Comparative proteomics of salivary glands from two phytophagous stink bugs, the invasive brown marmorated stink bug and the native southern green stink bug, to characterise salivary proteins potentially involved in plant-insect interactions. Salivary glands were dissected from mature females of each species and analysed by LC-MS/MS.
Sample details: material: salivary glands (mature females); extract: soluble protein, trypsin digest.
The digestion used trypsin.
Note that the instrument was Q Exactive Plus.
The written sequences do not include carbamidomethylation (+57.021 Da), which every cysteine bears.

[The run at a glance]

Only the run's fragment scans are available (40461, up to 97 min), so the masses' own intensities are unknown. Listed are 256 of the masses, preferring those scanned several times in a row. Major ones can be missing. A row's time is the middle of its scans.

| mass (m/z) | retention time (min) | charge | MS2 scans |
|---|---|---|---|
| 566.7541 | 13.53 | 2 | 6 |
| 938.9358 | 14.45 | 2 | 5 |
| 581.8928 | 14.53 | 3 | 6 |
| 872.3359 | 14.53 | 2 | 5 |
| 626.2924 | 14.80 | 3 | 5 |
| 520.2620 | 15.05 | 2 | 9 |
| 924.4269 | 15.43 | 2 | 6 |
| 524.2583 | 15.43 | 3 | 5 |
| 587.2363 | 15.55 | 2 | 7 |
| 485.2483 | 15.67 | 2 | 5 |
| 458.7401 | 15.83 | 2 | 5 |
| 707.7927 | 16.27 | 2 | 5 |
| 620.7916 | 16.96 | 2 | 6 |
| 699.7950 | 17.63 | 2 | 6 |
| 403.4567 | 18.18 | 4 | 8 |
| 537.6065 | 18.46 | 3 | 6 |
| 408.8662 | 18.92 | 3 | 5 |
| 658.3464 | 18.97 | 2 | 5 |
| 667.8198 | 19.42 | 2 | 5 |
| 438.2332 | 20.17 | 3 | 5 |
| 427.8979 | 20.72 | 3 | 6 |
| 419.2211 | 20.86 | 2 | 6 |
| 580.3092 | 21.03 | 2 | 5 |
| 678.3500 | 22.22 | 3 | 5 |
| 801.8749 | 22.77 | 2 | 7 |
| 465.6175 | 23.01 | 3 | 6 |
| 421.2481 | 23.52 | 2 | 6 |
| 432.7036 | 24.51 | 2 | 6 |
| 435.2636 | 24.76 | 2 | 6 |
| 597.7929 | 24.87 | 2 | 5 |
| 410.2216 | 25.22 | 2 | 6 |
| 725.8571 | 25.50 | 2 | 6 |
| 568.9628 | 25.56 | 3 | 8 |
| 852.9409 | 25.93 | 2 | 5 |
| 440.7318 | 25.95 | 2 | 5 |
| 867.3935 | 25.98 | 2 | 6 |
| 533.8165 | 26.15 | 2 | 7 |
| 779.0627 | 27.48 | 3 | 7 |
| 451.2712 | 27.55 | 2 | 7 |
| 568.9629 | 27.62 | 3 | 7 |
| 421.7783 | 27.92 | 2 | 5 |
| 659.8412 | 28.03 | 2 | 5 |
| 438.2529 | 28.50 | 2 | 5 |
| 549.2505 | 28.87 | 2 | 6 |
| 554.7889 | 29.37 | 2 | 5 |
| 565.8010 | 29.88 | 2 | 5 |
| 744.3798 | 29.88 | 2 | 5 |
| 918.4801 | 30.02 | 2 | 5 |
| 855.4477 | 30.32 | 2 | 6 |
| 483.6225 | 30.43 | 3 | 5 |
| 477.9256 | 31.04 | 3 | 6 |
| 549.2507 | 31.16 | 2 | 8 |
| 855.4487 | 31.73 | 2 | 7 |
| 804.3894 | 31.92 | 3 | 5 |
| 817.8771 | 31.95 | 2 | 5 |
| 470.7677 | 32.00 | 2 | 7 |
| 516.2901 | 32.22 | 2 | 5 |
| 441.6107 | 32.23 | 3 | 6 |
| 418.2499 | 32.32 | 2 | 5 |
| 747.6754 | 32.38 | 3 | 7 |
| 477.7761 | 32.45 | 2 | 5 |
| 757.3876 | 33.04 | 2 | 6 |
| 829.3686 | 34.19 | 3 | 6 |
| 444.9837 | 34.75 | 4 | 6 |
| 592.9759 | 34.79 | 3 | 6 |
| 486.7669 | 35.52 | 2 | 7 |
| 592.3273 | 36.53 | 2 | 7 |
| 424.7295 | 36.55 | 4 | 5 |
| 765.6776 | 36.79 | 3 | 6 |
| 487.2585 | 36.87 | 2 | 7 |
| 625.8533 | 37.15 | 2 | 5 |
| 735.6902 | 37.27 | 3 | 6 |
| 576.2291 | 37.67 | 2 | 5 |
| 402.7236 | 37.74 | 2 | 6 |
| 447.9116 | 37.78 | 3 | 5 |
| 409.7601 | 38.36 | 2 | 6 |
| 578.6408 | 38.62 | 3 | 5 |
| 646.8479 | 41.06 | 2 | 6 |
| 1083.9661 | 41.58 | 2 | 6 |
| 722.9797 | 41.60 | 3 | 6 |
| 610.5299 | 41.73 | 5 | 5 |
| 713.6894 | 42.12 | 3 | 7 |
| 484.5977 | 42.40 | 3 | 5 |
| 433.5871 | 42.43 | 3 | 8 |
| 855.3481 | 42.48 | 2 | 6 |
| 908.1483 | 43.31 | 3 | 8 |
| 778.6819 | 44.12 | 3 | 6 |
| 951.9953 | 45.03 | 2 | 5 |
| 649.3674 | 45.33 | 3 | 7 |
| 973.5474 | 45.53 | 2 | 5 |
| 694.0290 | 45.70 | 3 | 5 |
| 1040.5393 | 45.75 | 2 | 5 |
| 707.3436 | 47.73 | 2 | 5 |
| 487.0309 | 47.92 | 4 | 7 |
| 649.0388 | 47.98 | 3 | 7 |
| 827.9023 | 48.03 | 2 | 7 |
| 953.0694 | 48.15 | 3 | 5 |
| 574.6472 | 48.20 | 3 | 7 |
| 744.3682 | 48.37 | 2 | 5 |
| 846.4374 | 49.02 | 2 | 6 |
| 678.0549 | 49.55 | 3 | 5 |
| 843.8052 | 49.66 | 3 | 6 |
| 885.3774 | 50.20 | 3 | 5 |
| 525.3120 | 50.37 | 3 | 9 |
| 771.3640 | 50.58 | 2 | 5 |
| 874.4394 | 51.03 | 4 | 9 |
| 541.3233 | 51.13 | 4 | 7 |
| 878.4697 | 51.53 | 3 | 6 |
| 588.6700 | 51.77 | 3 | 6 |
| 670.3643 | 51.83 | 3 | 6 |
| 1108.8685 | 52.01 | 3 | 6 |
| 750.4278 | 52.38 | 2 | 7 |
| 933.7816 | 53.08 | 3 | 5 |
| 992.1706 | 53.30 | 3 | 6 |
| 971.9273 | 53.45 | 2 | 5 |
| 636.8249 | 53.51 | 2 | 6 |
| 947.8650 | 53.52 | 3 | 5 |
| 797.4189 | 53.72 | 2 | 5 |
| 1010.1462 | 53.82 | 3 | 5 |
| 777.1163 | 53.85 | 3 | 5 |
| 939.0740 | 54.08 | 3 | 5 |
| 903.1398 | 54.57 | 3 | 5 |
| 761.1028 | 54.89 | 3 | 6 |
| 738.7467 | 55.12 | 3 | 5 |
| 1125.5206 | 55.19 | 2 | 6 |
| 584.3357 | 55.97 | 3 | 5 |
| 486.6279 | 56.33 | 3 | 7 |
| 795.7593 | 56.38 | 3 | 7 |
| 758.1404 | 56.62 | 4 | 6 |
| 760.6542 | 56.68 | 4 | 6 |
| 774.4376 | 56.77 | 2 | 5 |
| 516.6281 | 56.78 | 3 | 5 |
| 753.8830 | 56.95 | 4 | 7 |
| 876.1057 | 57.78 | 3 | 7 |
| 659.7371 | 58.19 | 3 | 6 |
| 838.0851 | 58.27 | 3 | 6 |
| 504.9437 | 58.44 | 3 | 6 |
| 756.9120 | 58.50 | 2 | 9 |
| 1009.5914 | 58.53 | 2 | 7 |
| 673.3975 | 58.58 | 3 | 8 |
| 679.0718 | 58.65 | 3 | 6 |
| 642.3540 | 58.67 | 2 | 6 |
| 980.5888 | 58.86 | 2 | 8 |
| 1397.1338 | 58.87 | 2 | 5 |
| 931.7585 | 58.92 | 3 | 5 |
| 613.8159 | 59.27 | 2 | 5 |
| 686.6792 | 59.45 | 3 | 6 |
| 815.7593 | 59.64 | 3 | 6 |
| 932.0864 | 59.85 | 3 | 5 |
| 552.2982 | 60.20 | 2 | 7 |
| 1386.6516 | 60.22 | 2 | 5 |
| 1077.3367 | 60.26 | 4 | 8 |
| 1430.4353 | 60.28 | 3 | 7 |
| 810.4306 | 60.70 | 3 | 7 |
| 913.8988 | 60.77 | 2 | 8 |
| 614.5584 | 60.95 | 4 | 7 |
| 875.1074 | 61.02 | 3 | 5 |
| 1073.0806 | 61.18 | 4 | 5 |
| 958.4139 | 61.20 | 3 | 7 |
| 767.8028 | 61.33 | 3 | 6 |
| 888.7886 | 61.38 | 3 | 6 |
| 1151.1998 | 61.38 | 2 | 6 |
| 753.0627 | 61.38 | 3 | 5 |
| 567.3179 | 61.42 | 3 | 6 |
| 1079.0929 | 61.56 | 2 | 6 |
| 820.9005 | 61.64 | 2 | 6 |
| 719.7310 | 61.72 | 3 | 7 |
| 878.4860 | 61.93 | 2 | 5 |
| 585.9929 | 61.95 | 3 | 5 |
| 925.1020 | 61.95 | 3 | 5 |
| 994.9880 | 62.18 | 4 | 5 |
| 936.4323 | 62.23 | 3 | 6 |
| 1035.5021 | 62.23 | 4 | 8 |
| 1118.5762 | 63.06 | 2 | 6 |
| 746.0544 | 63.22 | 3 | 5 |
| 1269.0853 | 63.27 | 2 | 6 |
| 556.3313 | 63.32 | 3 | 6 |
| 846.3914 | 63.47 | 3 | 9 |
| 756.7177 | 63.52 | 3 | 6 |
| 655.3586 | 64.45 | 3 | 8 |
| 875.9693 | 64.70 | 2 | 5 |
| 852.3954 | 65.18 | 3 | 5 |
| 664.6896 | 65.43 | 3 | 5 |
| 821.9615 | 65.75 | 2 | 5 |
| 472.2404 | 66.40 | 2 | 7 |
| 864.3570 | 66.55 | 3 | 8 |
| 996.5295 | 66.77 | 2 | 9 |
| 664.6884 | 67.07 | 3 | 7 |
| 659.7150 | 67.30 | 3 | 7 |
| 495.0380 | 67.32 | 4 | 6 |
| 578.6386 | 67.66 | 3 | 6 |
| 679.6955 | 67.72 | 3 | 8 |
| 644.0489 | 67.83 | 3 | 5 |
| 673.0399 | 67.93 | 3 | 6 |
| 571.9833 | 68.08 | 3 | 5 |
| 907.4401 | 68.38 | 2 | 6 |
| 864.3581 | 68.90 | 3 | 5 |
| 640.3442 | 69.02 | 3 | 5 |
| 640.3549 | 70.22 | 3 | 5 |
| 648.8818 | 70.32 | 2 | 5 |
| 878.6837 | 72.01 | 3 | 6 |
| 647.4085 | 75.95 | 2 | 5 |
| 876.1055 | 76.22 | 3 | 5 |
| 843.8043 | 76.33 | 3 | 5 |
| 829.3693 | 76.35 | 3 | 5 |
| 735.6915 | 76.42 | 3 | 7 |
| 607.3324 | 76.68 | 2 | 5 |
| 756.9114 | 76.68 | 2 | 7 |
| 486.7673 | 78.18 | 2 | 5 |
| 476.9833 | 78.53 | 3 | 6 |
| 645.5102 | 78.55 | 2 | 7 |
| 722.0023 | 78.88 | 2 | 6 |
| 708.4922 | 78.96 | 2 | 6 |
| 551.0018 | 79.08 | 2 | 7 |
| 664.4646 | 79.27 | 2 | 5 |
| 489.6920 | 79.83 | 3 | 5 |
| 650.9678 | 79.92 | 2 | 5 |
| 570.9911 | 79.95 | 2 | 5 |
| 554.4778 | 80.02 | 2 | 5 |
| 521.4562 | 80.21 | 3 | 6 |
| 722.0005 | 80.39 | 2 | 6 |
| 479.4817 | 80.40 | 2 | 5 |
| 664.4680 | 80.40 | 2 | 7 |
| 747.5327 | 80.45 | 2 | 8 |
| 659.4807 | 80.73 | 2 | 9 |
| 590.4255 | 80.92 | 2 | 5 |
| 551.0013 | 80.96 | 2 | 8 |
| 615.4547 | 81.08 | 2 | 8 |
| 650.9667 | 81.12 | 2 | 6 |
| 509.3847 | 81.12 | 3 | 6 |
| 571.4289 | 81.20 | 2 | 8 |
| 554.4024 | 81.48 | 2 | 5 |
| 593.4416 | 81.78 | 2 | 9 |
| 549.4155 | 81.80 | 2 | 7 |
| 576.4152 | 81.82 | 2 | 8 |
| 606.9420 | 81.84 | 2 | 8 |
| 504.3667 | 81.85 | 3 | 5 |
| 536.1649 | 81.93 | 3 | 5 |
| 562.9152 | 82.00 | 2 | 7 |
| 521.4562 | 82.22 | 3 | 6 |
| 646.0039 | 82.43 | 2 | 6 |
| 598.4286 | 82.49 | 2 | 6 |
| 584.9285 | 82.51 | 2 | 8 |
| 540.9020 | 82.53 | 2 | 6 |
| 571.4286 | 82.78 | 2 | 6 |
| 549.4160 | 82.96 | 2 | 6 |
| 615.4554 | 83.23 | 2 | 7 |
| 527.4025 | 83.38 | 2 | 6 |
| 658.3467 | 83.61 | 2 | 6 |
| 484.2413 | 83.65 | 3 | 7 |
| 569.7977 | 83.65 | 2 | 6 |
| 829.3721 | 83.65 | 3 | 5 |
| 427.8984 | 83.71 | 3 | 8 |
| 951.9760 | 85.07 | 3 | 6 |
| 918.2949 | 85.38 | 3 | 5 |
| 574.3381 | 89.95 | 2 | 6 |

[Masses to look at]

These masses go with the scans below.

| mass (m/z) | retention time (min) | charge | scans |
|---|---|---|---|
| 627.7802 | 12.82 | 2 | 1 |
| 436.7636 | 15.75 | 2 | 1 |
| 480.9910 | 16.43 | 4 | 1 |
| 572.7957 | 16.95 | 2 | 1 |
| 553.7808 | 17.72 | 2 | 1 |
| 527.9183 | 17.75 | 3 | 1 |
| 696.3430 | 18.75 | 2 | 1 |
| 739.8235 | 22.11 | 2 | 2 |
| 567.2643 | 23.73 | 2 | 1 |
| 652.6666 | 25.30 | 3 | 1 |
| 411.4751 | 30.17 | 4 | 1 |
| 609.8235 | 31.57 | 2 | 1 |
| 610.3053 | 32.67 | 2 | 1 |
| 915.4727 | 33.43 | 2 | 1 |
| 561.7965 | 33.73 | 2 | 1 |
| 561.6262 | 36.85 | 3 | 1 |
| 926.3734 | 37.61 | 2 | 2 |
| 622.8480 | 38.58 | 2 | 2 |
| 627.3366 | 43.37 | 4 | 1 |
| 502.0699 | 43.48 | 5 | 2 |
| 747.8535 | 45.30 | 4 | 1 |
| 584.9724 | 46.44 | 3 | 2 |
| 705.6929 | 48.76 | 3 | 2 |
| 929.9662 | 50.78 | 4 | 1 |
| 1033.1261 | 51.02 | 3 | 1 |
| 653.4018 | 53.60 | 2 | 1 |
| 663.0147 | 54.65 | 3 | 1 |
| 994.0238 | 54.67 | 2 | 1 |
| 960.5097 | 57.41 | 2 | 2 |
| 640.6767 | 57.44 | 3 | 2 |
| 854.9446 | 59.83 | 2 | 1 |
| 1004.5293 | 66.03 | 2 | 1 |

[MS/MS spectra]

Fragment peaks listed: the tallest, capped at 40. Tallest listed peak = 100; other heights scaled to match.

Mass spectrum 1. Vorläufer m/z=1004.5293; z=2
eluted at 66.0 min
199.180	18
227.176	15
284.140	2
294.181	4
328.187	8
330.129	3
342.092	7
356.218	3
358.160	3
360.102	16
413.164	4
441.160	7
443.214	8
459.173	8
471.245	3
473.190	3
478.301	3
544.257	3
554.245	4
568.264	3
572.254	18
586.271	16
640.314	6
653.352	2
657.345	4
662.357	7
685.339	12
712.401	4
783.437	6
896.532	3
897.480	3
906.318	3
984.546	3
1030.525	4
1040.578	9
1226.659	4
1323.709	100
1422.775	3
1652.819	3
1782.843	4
Annotated peaks: a2 at 199.18 | b2 at 227.18 | int(PW) at 284.14 | y2 at 294.18 | int(DDV) at 330.13 | int(EDD-H2O) at 342.09 | b3 at 356.22 | int(IED) at 358.16 | int(EDD) at 360.10 | int(EDDV) at 459.17 | b4 at 471.25 | int(IEDD) at 473.19 | y4 at 478.30 | b5-H2O at 568.26 | b5 at 586.27 | y12-H2O^2 at 653.35 | a6 at 657.35 | y12^2 at 662.36 | b6 at 685.34 | y6 at 712.40 | y7 at 783.44 | y8 at 896.53 | y10 at 1040.58 | y11 at 1226.66 | y12 at 1323.71 | y13 at 1422.78 | y15 at 1652.82
Potential peptides:
* LIEDDVPWGSLASFALFK	firm, 99%

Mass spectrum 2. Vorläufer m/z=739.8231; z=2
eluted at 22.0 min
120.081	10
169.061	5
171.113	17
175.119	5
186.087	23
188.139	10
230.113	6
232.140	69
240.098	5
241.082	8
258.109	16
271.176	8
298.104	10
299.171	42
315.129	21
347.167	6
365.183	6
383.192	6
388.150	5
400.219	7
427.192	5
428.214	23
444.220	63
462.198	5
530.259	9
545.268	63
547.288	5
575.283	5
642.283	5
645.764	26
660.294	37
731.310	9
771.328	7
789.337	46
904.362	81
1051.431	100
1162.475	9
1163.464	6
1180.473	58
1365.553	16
Annotated peaks: imm. F at 120.08 | b2 at 171.11 | y1 at 175.12 | int(GQ) at 186.09 | int(QE-CO) at 230.11 | y2 at 232.14 | int(QE-H2O) at 240.10 | int(QE) at 258.11 | a3 at 271.18 | b3 at 299.17 | int(GQE) at 315.13 | y3 at 347.17 | a4 at 400.22 | y4-NH3 at 427.19 | b4 at 428.21 | y4 at 444.22 | int(GQEF) at 462.20 | y5 at 545.27 | a5 at 547.29 | b5 at 575.28 | y6-H2O at 642.28 | y11-H2O^2 at 645.76 | y6 at 660.29 | precursor-NH3^2 at 731.31 | y7-H2O at 771.33 | y7 at 789.34 | y8 at 904.36 | y9 at 1051.43 | y10 at 1180.47 | y12 at 1365.55
Potential peptides:
* LGQEFDEDTPDGR	firm, 99%

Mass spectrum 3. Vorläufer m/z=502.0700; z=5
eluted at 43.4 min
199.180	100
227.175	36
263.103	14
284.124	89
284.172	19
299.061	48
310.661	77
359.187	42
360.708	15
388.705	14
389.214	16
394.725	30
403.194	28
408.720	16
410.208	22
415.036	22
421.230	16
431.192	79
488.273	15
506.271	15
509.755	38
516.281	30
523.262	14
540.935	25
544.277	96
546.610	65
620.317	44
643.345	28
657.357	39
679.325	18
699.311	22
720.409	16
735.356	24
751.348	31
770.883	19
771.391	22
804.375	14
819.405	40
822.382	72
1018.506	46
Annotated peaks: a2 at 199.18 | b2 at 227.18 | int(PAD) at 284.12 | y2 at 284.17 | y3 at 421.23 | int(PADF) at 431.19 | int(PAISH) at 506.27 | y9^2 at 509.76 | int(PADFI) at 544.28 | y15^3 at 546.61 | int(PAISHN) at 620.32 | int(PADFIV) at 643.35 | b6 at 657.36 | y13^2 at 735.36 | y14^2 at 770.88 | y14^2 isotope at 771.39 | y15^2 at 819.41 | y9 at 1018.51
Potential peptides:
* LIPADFIVPAISHNPISGNEHHK	good, 90%

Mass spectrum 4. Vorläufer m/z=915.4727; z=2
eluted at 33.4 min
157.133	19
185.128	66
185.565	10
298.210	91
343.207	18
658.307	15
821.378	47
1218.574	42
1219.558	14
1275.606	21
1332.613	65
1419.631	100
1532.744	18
Annotated peaks: a2 at 157.13 | b2 at 185.13 | b3 at 298.21 | y3 at 343.21 | y6 at 658.31 | y7 at 821.38 | y11 at 1218.57 | y12 at 1275.61 | y13 at 1332.61 | y14 at 1419.63 | y15 at 1532.74
Potential peptides:
* AIIISGGPNSVYAEDAPR	firm, 99%

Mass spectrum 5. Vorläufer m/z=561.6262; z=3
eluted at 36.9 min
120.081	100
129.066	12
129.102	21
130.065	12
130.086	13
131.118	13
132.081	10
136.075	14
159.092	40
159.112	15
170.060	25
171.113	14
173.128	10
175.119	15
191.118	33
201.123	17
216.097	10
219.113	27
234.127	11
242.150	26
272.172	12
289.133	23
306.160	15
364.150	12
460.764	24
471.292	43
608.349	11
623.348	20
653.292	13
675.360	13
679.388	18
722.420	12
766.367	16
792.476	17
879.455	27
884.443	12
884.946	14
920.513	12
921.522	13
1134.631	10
Annotated peaks: imm. F at 120.08 | y1-H2O at 129.10 | y1-NH3 at 130.09 | imm. W at 159.09 | a2 at 306.16 | y4 at 471.29 | y5 at 608.35 | y12^2 at 675.36 | y6 at 679.39 | y7 at 792.48 | y10 at 1134.63
Potential peptides:
* WFSQNDILAHPNLK	good, 90%

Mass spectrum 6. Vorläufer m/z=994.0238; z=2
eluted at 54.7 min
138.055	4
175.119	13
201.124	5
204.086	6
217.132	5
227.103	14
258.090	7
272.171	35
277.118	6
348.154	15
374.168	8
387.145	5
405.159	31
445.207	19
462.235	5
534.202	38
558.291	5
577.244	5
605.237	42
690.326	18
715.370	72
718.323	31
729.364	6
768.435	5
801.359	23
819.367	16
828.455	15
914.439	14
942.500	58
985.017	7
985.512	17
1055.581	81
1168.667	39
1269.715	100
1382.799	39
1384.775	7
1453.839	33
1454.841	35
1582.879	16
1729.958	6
Annotated peaks: y1 at 175.12 | b2 at 258.09 | int(FE) at 277.12 | int(FEA) at 348.15 | int(PFE) at 374.17 | b3-H2O at 387.15 | b3 at 405.16 | int(PFEA) at 445.21 | b4 at 534.20 | int(PFEAI) at 558.29 | a5 at 577.24 | b5 at 605.24 | a6 at 690.33 | y6 at 715.37 | b6 at 718.32 | b7-H2O at 801.36 | b7 at 819.37 | y7 at 828.46 | b8-H2O at 914.44 | y8 at 942.50 | precursor-H2O^2 at 985.02 | precursor-NH3^2 at 985.51 | y9 at 1055.58 | y10 at 1168.67 | y11 at 1269.72 | y12 at 1382.80 | y13 at 1453.84 | y13 isotope at 1454.84 | y14 at 1582.88 | y15 at 1729.96
Potential peptides:
* CPFEAITIINLPSNLER	firm, 99%

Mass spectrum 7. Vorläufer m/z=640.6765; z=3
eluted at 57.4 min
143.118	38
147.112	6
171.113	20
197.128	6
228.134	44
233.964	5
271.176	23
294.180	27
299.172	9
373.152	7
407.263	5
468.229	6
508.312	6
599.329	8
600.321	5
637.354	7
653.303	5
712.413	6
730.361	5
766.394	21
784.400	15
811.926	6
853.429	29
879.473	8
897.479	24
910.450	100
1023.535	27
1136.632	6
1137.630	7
Annotated peaks: a2 at 143.12 | y1 at 147.11 | b2 at 171.11 | b3 at 228.13 | a4 at 271.18 | y2 at 294.18 | b4 at 299.17 | int(PMGS) at 373.15 | y3 at 407.26 | y4 at 508.31 | y5 at 637.35 | b8-H2O at 653.30 | y6 at 766.39 | b9 at 784.40 | y7 at 853.43 | b10-H2O at 879.47 | b10 at 897.48 | y8 at 910.45 | y9 at 1023.54
Potential peptides:
* GLGAPMGSLLIGSEETIFK	firm, 99%

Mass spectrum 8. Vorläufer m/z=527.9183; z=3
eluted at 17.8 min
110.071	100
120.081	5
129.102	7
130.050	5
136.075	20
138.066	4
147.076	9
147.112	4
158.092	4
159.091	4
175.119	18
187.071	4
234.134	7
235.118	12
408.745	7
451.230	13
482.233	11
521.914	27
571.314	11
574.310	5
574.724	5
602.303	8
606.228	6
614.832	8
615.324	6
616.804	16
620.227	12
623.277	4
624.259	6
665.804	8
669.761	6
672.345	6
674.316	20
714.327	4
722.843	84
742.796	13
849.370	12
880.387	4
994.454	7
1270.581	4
Annotated peaks: imm. H at 110.07 | imm. F at 120.08 | y1-NH3 at 158.09 | y1 at 175.12 | int(EG) at 187.07 | b2 at 235.12 | y3 at 451.23 | y12^3 at 482.23 | precursor-H2O^3 at 521.91 | y10^2 at 616.80 | y5 at 623.28 | y11-NH3^2 at 665.80 | y11^2 at 674.32 | y12-NH3^2 at 714.33 | y12^2 at 722.84 | y7 at 849.37
Potential peptides:
* HPDNLRPEGDFER	firm, 99%

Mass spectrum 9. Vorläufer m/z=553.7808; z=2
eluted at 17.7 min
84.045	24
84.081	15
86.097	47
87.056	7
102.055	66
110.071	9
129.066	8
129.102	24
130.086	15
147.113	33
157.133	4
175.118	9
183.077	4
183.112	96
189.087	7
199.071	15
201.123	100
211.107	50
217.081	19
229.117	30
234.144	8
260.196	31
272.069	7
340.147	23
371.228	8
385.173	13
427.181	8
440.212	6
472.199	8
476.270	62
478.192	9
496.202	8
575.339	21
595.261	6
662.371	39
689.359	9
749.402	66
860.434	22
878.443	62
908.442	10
Annotated peaks: imm. E-H2O at 84.05 | imm. K-NH3 at 84.08 | imm. L/I at 86.10 | a1 at 102.06 | y1-H2O at 129.10 | y1-NH3 at 130.09 | y1 at 147.11 | int(ES-CO) at 189.09 | int(ES-H2O) at 199.07 | a2 at 201.12 | b2-H2O at 211.11 | int(ES) at 217.08 | b2 at 229.12 | y2 at 260.20 | b3-H2O at 340.15 | y3-H2O at 371.23 | b4-H2O at 427.18 | y4 at 476.27 | y5 at 575.34 | y6 at 662.37 | y7 at 749.40 | y8-H2O at 860.43 | y8 at 878.44
Potential peptides:
* EVESSVSEIK	firm, 99%

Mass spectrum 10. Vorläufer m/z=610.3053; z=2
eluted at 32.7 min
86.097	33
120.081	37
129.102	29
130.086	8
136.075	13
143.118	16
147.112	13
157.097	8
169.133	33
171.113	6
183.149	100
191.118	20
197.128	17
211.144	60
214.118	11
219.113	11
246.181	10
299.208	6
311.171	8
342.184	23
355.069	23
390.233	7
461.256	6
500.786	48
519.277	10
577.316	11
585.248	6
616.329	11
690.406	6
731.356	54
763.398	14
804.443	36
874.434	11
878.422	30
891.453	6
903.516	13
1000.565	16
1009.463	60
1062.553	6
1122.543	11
Annotated peaks: imm. L/I at 86.10 | imm. F at 120.08 | y1-H2O at 129.10 | y1-NH3 at 130.09 | y1 at 147.11 | int(GV) at 157.10 | a2 at 183.15 | b2 at 211.14 | y2 at 246.18 | b3 at 342.18 | y4 at 390.23 | y5 at 519.28 | int(PDESGV) at 585.25 | y7 at 731.36 | y8 at 878.42 | y9 at 1009.46 | y10 at 1122.54
Potential peptides:
* PIMFPDESGVK	firm, 99%

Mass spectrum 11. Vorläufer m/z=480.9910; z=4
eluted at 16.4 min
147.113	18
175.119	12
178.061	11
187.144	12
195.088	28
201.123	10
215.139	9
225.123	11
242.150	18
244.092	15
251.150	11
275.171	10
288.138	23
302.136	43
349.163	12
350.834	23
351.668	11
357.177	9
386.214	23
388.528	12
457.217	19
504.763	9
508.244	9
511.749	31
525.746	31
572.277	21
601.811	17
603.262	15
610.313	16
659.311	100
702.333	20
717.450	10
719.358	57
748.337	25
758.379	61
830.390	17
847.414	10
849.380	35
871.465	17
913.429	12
Annotated peaks: y1 at 175.12 | b2 at 195.09 | int(GEG) at 244.09 | int(HL) at 251.15 | b6^2 at 302.14 | int(PNH) at 349.16 | b10^3 at 350.83 | b7^2 at 351.67 | y4 at 386.21 | b11^3 at 388.53 | b9^2 at 457.22 | y10^2 at 504.76 | b10^2 at 525.75 | y6 at 572.28 | b6 at 603.26 | y12^2 at 610.31 | y7 at 659.31 | b7 at 702.33 | y8 at 758.38 | y9 at 871.47 | b9 at 913.43
Potential peptides:
* GHSSPHVPNHLVSGEGGPR	firm, 99%

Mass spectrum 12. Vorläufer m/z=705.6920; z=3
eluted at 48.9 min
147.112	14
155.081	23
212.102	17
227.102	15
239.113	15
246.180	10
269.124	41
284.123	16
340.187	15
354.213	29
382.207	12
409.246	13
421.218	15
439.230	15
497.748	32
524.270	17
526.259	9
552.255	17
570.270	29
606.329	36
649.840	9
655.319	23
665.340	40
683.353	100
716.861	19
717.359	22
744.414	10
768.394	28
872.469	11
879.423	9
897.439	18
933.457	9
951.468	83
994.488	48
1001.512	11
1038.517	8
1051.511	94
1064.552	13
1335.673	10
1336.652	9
Annotated peaks: y1 at 147.11 | int(PG) at 155.08 | int(PGG) at 212.10 | int(PE) at 227.10 | b2 at 239.11 | y2 at 246.18 | int(PGGG) at 269.12 | int(GPE) at 284.12 | int(PEL) at 340.19 | int(PGGGI) at 382.21 | y3 at 409.25 | b4-H2O at 421.22 | b4 at 439.23 | y8^2 at 497.75 | y4 at 524.27 | y9^2 at 526.26 | b5-H2O at 552.26 | b5 at 570.27 | b6-H2O at 665.34 | b6 at 683.35 | y14^2 at 716.86 | y14^2 isotope at 717.36 | y6 at 768.39 | y7-H2O at 879.42 | y7 at 897.44 | b10-H2O at 933.46 | b10 at 951.47 | y8 at 994.49 | y9 at 1051.51 | b11 at 1064.55
Potential peptides:
* HTVTMLPGGGIGPELMDYVK	firm, 99%

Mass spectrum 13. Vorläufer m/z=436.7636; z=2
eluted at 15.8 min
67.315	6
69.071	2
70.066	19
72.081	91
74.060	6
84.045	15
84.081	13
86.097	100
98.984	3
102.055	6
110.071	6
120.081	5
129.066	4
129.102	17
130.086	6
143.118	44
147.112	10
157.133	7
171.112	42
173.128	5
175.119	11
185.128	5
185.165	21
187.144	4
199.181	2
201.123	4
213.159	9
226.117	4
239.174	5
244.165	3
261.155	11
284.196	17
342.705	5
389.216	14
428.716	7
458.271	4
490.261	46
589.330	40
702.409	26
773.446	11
Annotated peaks: imm. V at 72.08 | imm. T at 74.06 | imm. K-NH3 at 84.08 | imm. L/I at 86.10 | int(GA) at 129.07 | y1-H2O at 129.10 | y1-NH3 at 130.09 | a2 at 143.12 | y1 at 147.11 | int(AI-CO) at 157.13 | b2 at 171.11 | int(VT-CO) at 173.13 | int(AI) at 185.13 | int(IV-CO) at 185.17 | int(VT) at 201.12 | int(IV) at 213.16 | y2 at 261.16 | b3 at 284.20 | y7-H2O^2 at 342.71 | y4 at 389.22 | y5 at 490.26 | y6 at 589.33 | y7 at 702.41 | y8 at 773.45
Potential peptides:
* VAIVTGANK	firm, 99%

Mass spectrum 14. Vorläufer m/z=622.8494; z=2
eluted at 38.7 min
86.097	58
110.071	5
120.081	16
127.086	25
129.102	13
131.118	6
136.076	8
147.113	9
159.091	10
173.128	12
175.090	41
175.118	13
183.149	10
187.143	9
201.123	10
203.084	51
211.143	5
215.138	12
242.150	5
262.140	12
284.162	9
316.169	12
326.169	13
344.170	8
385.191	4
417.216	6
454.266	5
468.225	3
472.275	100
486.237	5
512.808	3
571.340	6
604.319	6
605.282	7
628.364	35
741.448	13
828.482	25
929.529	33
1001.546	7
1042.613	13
Annotated peaks: imm. L/I at 86.10 | y1-H2O at 129.10 | y1 at 147.11 | int(SI-CO) at 173.13 | a2 at 175.09 | int(PL-CO) at 183.15 | int(LT-CO) at 187.14 | int(SI) at 201.12 | b2 at 203.08 | int(PL) at 211.14 | int(LT) at 215.14 | y2 at 262.14 | b3 at 316.17 | int(PLD) at 326.17 | b4 at 417.22 | y4-H2O at 454.27 | y4 at 472.28 | b5-H2O at 486.24 | y10-H2O^2 at 512.81 | y5 at 571.34 | y6 at 628.36 | y7 at 741.45 | y8 at 828.48 | y9 at 929.53 | y10 at 1042.61
Potential peptides:
* AMLTSIGVPLDK	firm, 99%

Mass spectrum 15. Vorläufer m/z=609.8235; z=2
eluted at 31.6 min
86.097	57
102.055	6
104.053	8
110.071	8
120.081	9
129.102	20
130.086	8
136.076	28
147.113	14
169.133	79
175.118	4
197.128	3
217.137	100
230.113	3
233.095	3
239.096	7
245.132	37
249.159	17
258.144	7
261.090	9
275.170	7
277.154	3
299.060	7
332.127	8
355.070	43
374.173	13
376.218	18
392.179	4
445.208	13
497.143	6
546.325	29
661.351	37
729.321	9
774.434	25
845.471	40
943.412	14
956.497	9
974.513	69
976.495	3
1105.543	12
Annotated peaks: imm. L/I at 86.10 | imm. E at 102.06 | imm. M at 104.05 | y1-H2O at 129.10 | y1-NH3 at 130.09 | y1 at 147.11 | a2 at 217.14 | int(TQ) at 230.11 | int(ME-CO) at 233.10 | b2 at 245.13 | y2-NH3 at 258.14 | int(ME) at 261.09 | y2 at 275.17 | int(MEA) at 332.13 | b3 at 374.17 | y3 at 376.22 | b4 at 445.21 | y5 at 546.33 | y6 at 661.35 | y7 at 774.43 | y8 at 845.47 | y9-H2O at 956.50 | y9 at 974.51 | y10 at 1105.54
Potential peptides:
* LMEAIDGLTQK	firm, 99%

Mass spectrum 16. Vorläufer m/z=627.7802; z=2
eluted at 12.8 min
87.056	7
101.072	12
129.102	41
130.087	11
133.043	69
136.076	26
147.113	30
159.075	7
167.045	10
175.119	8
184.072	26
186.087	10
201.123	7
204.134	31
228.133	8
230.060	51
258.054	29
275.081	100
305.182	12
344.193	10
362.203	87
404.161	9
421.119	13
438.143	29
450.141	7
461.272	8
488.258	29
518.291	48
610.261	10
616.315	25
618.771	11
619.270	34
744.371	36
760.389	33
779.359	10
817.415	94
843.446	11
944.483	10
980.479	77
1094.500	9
Annotated peaks: none
Potential peptides: unassigned

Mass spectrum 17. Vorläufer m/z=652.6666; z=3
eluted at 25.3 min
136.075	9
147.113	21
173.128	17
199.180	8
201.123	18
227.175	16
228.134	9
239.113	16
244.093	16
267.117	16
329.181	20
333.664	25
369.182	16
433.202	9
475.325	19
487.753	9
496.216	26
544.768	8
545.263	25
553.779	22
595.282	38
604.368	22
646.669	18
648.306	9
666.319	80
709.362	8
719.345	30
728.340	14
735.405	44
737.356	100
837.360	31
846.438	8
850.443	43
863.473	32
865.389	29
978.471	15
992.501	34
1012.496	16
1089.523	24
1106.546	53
Annotated peaks: y1 at 147.11 | int(SL-CO) at 173.13 | int(SL) at 201.12 | int(LN) at 228.13 | b2 at 239.11 | int(NE) at 244.09 | b6^2 at 333.66 | b7^2 at 369.18 | y4 at 475.33 | y8-H2O^2 at 487.75 | b4 at 496.22 | y9-H2O^2 at 544.77 | y9-NH3^2 at 545.26 | y9^2 at 553.78 | b5 at 595.28 | y5 at 604.37 | precursor-H2O^3 at 646.67 | b6-H2O at 648.31 | b6 at 666.32 | a7 at 709.36 | b7-H2O at 719.35 | y6 at 735.41 | b7 at 737.36 | y7-NH3 at 846.44 | b8 at 850.44 | y7 at 863.47 | y8 at 992.50 | y9-NH3 at 1089.52 | y9 at 1106.55
Potential peptides:
* HTQEVAALNEQMESLKK	firm, 99%

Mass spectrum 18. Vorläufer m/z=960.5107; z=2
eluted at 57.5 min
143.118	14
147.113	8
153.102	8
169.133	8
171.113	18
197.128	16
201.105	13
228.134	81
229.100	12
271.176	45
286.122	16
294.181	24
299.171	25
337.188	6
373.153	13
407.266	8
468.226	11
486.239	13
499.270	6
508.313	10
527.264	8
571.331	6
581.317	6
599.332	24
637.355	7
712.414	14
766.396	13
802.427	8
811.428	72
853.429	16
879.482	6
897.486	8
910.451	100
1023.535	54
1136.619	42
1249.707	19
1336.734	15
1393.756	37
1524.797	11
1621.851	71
The same neutral mass as scan 7, in a different charge state and at about the same time. The peaks in common include that scan's y2, y3, y4, y5, y6, y7, y8 and y9.
Annotated peaks: a2 at 143.12 | y1 at 147.11 | b2-H2O at 153.10 | b2 at 171.11 | int(PM-CO) at 201.11 | b3 at 228.13 | int(PM) at 229.10 | a4 at 271.18 | int(PMG) at 286.12 | y2 at 294.18 | b4 at 299.17 | int(PMGS) at 373.15 | y3 at 407.27 | int(PMGSL) at 486.24 | a6 at 499.27 | y4 at 508.31 | b6 at 527.26 | y5 at 637.36 | y6 at 766.40 | y15-H2O^2 at 802.43 | y15^2 at 811.43 | y7 at 853.43 | b10-H2O at 879.48 | b10 at 897.49 | y8 at 910.45 | y9 at 1023.54 | y10 at 1136.62 | y11 at 1249.71 | y12 at 1336.73 | y13 at 1393.76 | y14 at 1524.80 | y15 at 1621.85
Potential peptides:
* GLGAPMGSLLIGSEETIFK	firm, 99%

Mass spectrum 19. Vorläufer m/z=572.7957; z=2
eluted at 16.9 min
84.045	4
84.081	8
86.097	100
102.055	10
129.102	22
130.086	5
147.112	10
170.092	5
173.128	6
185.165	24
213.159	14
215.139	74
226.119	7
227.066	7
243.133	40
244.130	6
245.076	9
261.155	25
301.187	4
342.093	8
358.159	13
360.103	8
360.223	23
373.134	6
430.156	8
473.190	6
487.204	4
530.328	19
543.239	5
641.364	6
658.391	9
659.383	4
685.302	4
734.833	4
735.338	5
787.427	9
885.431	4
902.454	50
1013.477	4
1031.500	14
Annotated peaks: imm. E-H2O at 84.05 | imm. K-NH3 at 84.08 | imm. L/I at 86.10 | imm. E at 102.06 | y1-H2O at 129.10 | y1-NH3 at 130.09 | y1 at 147.11 | int(IV-CO) at 185.17 | int(IV) at 213.16 | a2 at 215.14 | int(ED-H2O) at 227.07 | b2 at 243.13 | y2-NH3 at 244.13 | int(ED) at 245.08 | y2 at 261.16 | b3 at 358.16 | y3 at 360.22 | int(DEQ) at 373.13 | int(DEQG) at 430.16 | b4 at 487.20 | y5 at 530.33 | y6-NH3 at 641.36 | y6 at 658.39 | y7 at 787.43 | y8-NH3 at 885.43 | y8 at 902.45 | y9-H2O at 1013.48 | y9 at 1031.50
Potential peptides:
* LEDEQGIVNK	firm, 99%

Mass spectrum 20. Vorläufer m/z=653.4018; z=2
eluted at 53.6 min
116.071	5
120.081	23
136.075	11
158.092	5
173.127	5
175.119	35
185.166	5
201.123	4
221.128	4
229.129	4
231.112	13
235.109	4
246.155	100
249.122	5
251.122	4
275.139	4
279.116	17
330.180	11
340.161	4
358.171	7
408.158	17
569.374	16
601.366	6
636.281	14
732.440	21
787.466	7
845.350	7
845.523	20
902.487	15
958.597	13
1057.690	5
Annotated peaks: imm. F at 120.08 | imm. Y at 136.08 | y1-NH3 at 158.09 | int(TV-CO) at 173.13 | y1 at 175.12 | int(TV) at 201.12 | a2 at 221.13 | b2-H2O at 231.11 | b2 at 249.12 | b3-H2O at 330.18 | y5 at 569.37 | y6 at 732.44 | y7 at 845.52 | y8 at 958.60
Potential peptides:
* FTVILYPIAIR	good, 95%

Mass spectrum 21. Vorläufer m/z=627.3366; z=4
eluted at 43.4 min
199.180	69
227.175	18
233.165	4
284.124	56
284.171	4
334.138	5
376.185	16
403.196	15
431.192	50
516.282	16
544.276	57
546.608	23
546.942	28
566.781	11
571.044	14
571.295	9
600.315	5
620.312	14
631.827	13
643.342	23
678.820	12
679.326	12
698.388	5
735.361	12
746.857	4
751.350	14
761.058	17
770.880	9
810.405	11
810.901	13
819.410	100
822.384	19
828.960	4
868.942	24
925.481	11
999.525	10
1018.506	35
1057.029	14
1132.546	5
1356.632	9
Same neutral mass as scan 3, in a different charge state and at about the same time. Recurring here: scan 3's b2, y2, y9, y13^2, y14^2, y15^2 and y15^3.
Annotated peaks: a2 at 199.18 | b2 at 227.18 | int(PAD) at 284.12 | y2 at 284.17 | int(ADF) at 334.14 | int(DFI) at 376.19 | int(PADF) at 431.19 | int(PADFI) at 544.28 | y15^3 at 546.61 | y15^3 isotope at 546.94 | y10^2 at 566.78 | int(PAISHN) at 620.31 | int(PADFIV) at 643.34 | y12^2 at 678.82 | y12^2 isotope at 679.33 | y13^2 at 735.36 | y14^2 at 770.88 | y15-H2O^2 at 810.41 | y15-NH3^2 at 810.90 | y15^2 at 819.41 | y16^2 at 868.94 | y17^2 at 925.48 | y9 at 1018.51 | y10 at 1132.55 | y12 at 1356.63
Potential peptides:
* LIPADFIVPAISHNPISGNEHHK	good, 90%

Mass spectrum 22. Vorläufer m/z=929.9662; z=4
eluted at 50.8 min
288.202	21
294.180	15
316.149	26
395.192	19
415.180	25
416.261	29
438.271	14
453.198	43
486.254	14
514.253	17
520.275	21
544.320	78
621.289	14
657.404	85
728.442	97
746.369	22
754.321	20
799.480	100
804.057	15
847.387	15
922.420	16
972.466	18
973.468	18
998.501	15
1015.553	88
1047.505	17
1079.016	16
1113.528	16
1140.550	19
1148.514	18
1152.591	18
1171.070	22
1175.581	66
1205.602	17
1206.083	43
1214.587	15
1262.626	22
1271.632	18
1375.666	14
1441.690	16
Annotated peaks: y2 at 288.20 | b4 at 415.18 | y3 at 416.26 | a5 at 486.25 | b5 at 514.25 | y4 at 544.32 | y5 at 657.40 | y6 at 728.44 | y7 at 799.48 | y9 at 1015.55 | b21^2 at 1079.02 | b23^2 at 1171.07 | y10 at 1175.58 | b24-NH3^2 at 1206.08 | b24^2 at 1214.59 | b25-NH3^2 at 1262.63 | y11-NH3 at 1271.63
Potential peptides:
* LADDVNLEQIAAETHGHVGADLASLCSEAALQQIR selected as M+1	good, 90%

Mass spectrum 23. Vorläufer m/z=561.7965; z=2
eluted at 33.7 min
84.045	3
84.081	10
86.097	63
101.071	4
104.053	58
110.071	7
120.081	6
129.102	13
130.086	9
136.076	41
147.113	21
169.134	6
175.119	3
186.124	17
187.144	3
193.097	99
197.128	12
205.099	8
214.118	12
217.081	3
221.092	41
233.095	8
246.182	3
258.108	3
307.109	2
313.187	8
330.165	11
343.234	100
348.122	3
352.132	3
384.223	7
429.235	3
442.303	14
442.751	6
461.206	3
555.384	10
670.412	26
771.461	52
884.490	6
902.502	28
Annotated peaks: imm. K-NH3 at 84.08 | imm. L/I at 86.10 | imm. M at 104.05 | y1-H2O at 129.10 | y1-NH3 at 130.09 | imm. Y at 136.08 | y1 at 147.11 | int(VP-CO) at 169.13 | a2 at 193.10 | int(VP) at 197.13 | int(MT-CO) at 205.10 | int(TD) at 217.08 | b2 at 221.09 | int(MT) at 233.10 | y2 at 246.18 | int(TDI) at 330.17 | y3 at 343.23 | int(MTD) at 348.12 | b3 at 352.13 | int(TDIV) at 429.24 | y4 at 442.30 | y8-H2O^2 at 442.75 | int(MTDI) at 461.21 | y5 at 555.38 | y6 at 670.41 | y7 at 771.46 | y8-H2O at 884.49 | y8 at 902.50
Potential peptides:
* GYMTDIVPVK	firm, 99%

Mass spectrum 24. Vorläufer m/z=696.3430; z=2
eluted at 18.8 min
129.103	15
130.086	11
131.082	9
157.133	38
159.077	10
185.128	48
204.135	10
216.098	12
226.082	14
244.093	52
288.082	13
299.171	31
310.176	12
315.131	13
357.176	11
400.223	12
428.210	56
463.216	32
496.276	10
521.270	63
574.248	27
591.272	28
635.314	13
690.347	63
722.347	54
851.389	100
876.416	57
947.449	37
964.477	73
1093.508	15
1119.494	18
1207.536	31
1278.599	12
Annotated peaks: y1-H2O at 129.10 | y1-NH3 at 130.09 | a2 at 157.13 | b2 at 185.13 | int(NE-CO) at 216.10 | int(NE-H2O) at 226.08 | int(NE) at 244.09 | b3 at 299.17 | y2 at 310.18 | int(ANE) at 315.13 | int(NEI) at 357.18 | b4 at 428.21 | y4 at 521.27 | y5 at 635.31 | y6 at 722.35 | y7 at 851.39 | y8-NH3 at 947.45 | y8 at 964.48 | y9 at 1093.51 | y11 at 1278.60
Potential peptides:
* IANEIESNPNYK	firm, 99%

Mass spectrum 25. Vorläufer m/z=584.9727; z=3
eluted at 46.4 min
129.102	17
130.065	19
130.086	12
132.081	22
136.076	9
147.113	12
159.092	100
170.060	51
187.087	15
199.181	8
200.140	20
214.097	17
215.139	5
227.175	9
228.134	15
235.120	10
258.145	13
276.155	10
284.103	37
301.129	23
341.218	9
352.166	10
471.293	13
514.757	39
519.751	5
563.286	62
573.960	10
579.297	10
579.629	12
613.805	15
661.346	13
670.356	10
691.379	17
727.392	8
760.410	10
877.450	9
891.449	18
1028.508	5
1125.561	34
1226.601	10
Annotated peaks: y1-H2O at 129.10 | y1-NH3 at 130.09 | y1 at 147.11 | imm. W at 159.09 | int(IL-CO) at 199.18 | int(NI-CO) at 200.14 | int(LT) at 215.14 | int(IL) at 227.18 | int(NI) at 228.13 | int(PH) at 235.12 | y2-H2O at 258.15 | y2 at 276.16 | b2-NH3 at 284.10 | b2 at 301.13 | int(NIL) at 341.22 | y8^2 at 514.76 | y9^2 at 563.29 | precursor-NH3^3 at 579.30 | precursor-NH3^3 isotope at 579.63 | y10^2 at 613.81 | y11-H2O^2 at 661.35 | y11^2 at 670.36 | y6 at 760.41 | y7 at 891.45 | y8 at 1028.51 | y9 at 1125.56 | y10 at 1226.60
Potential peptides:
* WNILTPHMEEILEK	firm, 99%

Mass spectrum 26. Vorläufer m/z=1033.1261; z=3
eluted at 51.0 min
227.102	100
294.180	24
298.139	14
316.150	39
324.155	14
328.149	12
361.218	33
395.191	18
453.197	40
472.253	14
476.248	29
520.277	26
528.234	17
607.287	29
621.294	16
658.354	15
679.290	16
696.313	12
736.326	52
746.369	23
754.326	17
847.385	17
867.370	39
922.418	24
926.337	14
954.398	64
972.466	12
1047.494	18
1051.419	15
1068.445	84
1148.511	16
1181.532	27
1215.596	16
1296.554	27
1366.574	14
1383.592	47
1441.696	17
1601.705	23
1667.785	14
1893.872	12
Annotated peaks: int(DLS-H2O) at 298.14 | int(DLS) at 316.15 | y3 at 361.22 | b5-H2O at 472.25 | y4 at 476.25 | y5 at 607.29 | b7-H2O at 658.35 | y6 at 736.33 | y7 at 867.37 | y8 at 954.40 | y9-NH3 at 1051.42 | y9 at 1068.45 | y10 at 1181.53 | y11 at 1296.55 | y12-NH3 at 1366.57 | y12 at 1383.59 | b16 at 1601.71
Potential peptides:
* GLATFSVTGGSETYDDLSDLNSMEMDSVR	good, 90%

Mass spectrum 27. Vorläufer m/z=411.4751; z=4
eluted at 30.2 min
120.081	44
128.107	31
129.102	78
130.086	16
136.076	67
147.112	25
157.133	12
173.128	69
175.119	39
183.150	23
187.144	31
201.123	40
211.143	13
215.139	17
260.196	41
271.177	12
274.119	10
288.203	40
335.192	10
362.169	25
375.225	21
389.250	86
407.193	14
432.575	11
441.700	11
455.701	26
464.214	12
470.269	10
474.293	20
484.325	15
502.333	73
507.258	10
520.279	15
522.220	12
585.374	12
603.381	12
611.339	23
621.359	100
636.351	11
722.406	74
Annotated peaks: imm. Y at 136.08 | y1 at 175.12 | y2-NH3 at 271.18 | y2 at 288.20 | y3 at 389.25 | b3 at 407.19 | b7-NH3^2 at 455.70 | b7^2 at 464.21 | y4-H2O at 484.33 | y4 at 502.33 | b4 at 522.22 | y5-H2O at 585.37 | y5 at 603.38
Potential peptides:
* KYDDKYNLTLTIR	firm, 99%

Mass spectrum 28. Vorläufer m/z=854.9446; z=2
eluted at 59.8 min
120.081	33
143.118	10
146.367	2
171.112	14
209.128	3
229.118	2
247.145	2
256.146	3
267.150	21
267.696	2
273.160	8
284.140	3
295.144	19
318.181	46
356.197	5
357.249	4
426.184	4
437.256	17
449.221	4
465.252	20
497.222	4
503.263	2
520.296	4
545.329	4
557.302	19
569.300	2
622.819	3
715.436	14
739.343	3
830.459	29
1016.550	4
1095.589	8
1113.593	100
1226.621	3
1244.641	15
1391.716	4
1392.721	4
Annotated peaks: imm. F at 120.08 | a2 at 143.12 | b2 at 171.11 | int(VF) at 247.15 | int(PW-CO) at 256.15 | int(FF-CO) at 267.15 | int(PW) at 284.14 | int(FF) at 295.14 | b3 at 318.18 | y3 at 357.25 | int(FFM) at 426.18 | a4 at 437.26 | b4 at 465.25 | y5 at 545.33 | y10^2 at 557.30 | y11^2 at 622.82 | y7 at 715.44 | y8 at 830.46 | y9 at 1016.55 | y10-H2O at 1095.59 | y10 at 1113.59 | y11-H2O at 1226.62 | y11 at 1244.64 | y12 at 1391.72 | y12 isotope at 1392.72
Potential peptides:
* AVFFMPWN(deam)GITSPIK	firm, 99%

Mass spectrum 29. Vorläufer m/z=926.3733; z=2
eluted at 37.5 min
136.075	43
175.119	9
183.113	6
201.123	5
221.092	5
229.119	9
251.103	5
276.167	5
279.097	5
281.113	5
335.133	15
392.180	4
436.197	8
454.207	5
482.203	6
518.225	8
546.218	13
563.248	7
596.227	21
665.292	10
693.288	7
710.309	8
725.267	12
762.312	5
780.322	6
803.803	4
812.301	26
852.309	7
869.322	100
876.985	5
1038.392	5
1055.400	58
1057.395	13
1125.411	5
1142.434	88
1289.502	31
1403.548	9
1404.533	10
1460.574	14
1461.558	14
Annotated peaks: imm. Y at 136.08 | y1 at 175.12 | a2 at 201.12 | int(YG) at 221.09 | b2 at 229.12 | int(DY-CO) at 251.10 | y2 at 276.17 | int(DY) at 279.10 | int(YGN) at 335.13 | b3 at 392.18 | y3 at 436.20 | int(YGNF) at 482.20 | b5-NH3 at 546.22 | b5 at 563.25 | y4 at 596.23 | b6-NH3 at 693.29 | b6 at 710.31 | y5 at 725.27 | b7-NH3 at 780.32 | y13-NH3^2 at 803.80 | y6 at 812.30 | y7 at 869.32 | y8 at 1055.40 | y9-NH3 at 1125.41 | y9 at 1142.43 | y10 at 1289.50 | y11 at 1403.55 | y12 at 1460.57
Potential peptides:
* LDYGNFSWGSECCTR	firm, 99%

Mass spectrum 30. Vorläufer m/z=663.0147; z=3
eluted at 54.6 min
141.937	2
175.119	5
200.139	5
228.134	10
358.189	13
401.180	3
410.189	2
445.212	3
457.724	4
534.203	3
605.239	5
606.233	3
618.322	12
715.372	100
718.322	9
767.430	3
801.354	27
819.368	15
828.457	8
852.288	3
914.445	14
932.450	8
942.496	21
The same neutral mass as scan 6, at another charge and at about the same time. Recurring here: scan 6's b4, b5, b6, b7, y1, y6, y7 and y8.
Annotated peaks: y1 at 175.12 | int(IN-CO) at 200.14 | int(IN) at 228.13 | y6^2 at 358.19 | b4 at 534.20 | b5 at 605.24 | y5 at 618.32 | y6 at 715.37 | b6 at 718.32 | b7-H2O at 801.35 | b7 at 819.37 | y7 at 828.46 | b8-H2O at 914.45 | b8 at 932.45 | y8 at 942.50
Potential peptides:
* CPFEAITIINLPSNLER	firm, 99%

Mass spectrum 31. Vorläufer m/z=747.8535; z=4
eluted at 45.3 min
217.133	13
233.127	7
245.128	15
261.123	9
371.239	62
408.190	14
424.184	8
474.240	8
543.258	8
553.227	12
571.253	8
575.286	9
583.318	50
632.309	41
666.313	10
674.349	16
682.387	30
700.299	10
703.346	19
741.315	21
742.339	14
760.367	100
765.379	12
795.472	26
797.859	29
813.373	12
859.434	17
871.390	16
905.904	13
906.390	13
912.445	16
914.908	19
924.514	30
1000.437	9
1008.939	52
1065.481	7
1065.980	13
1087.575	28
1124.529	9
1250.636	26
Annotated peaks: y4 at 474.24 | y5 at 575.29 | y6 at 632.31 | y7 at 703.35 | b13^2 at 741.32 | y8 at 760.37 | b14^2 at 797.86 | y9 at 859.43 | b15^2 at 871.39 | b16-H2O^2 at 905.90 | b16-NH3^2 at 906.39 | b16^2 at 914.91 | b18^2 at 1008.94 | b19^2 at 1065.48 | b19^2 isotope at 1065.98
Potential peptides:
* YSHDLDEEVAHNAIFSMGLVGAGTNNAR	good, 90%
Looks chimeric with: FPYYDIIPDPVR, charge 2, m/z 747.89; its peaks: b2 at 245.13 | y3 at 371.24 | b3 at 408.19 | b4 at 571.25 | y5 at 583.32 | b7 at 912.45 | y8 at 924.51 | y9 at 1087.58 | b9 at 1124.53 | y10 at 1250.64

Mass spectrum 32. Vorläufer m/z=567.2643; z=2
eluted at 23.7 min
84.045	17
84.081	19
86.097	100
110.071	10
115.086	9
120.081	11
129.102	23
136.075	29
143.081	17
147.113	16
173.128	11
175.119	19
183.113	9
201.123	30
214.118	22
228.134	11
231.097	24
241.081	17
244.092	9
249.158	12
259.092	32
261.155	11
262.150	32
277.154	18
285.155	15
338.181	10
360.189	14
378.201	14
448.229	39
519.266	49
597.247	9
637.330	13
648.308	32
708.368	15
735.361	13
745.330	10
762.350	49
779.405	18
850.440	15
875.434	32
Annotated peaks: imm. E-H2O at 84.05 | imm. L/I at 86.10 | y1 at 175.12 | int(LN) at 228.13 | a2 at 231.10 | b2-H2O at 241.08 | int(NE) at 244.09 | b2 at 259.09 | y2 at 262.15 | y3 at 448.23 | y4 at 519.27 | b5-H2O at 597.25 | y5 at 648.31 | y6-NH3 at 745.33 | y6 at 762.35 | y7 at 875.43
Potential peptides:
* EELNEAWSR	firm, 99%

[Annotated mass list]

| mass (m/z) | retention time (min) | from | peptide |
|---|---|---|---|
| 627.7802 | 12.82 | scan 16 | no label |
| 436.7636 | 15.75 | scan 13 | VAIVTGANK |
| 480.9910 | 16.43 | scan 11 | GHSSPHVPNHLVSGEGGPR |
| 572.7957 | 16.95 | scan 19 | LEDEQGIVNK |
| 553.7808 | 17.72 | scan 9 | EVESSVSEIK |
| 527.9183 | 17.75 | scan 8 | HPDNLRPEGDFER |
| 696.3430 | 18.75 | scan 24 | IANEIESNPNYK |
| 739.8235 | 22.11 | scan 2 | LGQEFDEDTPDGR |
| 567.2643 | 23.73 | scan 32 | EELNEAWSR |
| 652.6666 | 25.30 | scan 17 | HTQEVAALNEQMESLKK |
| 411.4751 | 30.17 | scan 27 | KYDDKYNLTLTIR |
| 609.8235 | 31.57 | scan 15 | LMEAIDGLTQK |
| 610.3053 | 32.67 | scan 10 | PIMFPDESGVK |
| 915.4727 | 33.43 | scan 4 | AIIISGGPNSVYAEDAPR |
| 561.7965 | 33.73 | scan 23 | GYMTDIVPVK |
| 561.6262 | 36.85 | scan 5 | WFSQNDILAHPNLK |
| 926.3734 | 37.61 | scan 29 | LDYGNFSWGSECCTR |
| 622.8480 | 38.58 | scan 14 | AMLTSIGVPLDK |
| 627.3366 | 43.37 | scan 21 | LIPADFIVPAISHNPISGNEHHK |
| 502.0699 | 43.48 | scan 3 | LIPADFIVPAISHNPISGNEHHK |
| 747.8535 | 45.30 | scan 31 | YSHDLDEEVAHNAIFSMGLVGAGTNNAR |
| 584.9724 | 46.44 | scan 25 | WNILTPHMEEILEK |
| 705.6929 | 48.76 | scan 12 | HTVTMLPGGGIGPELMDYVK |
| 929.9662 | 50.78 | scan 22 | LADDVNLEQIAAETHGHVGADLASLCSEAALQQIR selected as M+1 |
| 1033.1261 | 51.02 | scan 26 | GLATFSVTGGSETYDDLSDLNSMEMDSVR |
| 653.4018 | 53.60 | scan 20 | FTVILYPIAIR |
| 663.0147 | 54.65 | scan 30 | CPFEAITIINLPSNLER |
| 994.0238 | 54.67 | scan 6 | CPFEAITIINLPSNLER |
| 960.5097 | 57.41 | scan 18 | GLGAPMGSLLIGSEETIFK |
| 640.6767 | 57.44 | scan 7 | GLGAPMGSLLIGSEETIFK |
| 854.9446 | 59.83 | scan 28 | AVFFMPWN(deam)GITSPIK |
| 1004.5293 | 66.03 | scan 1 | LIEDDVPWGSLASFALFK |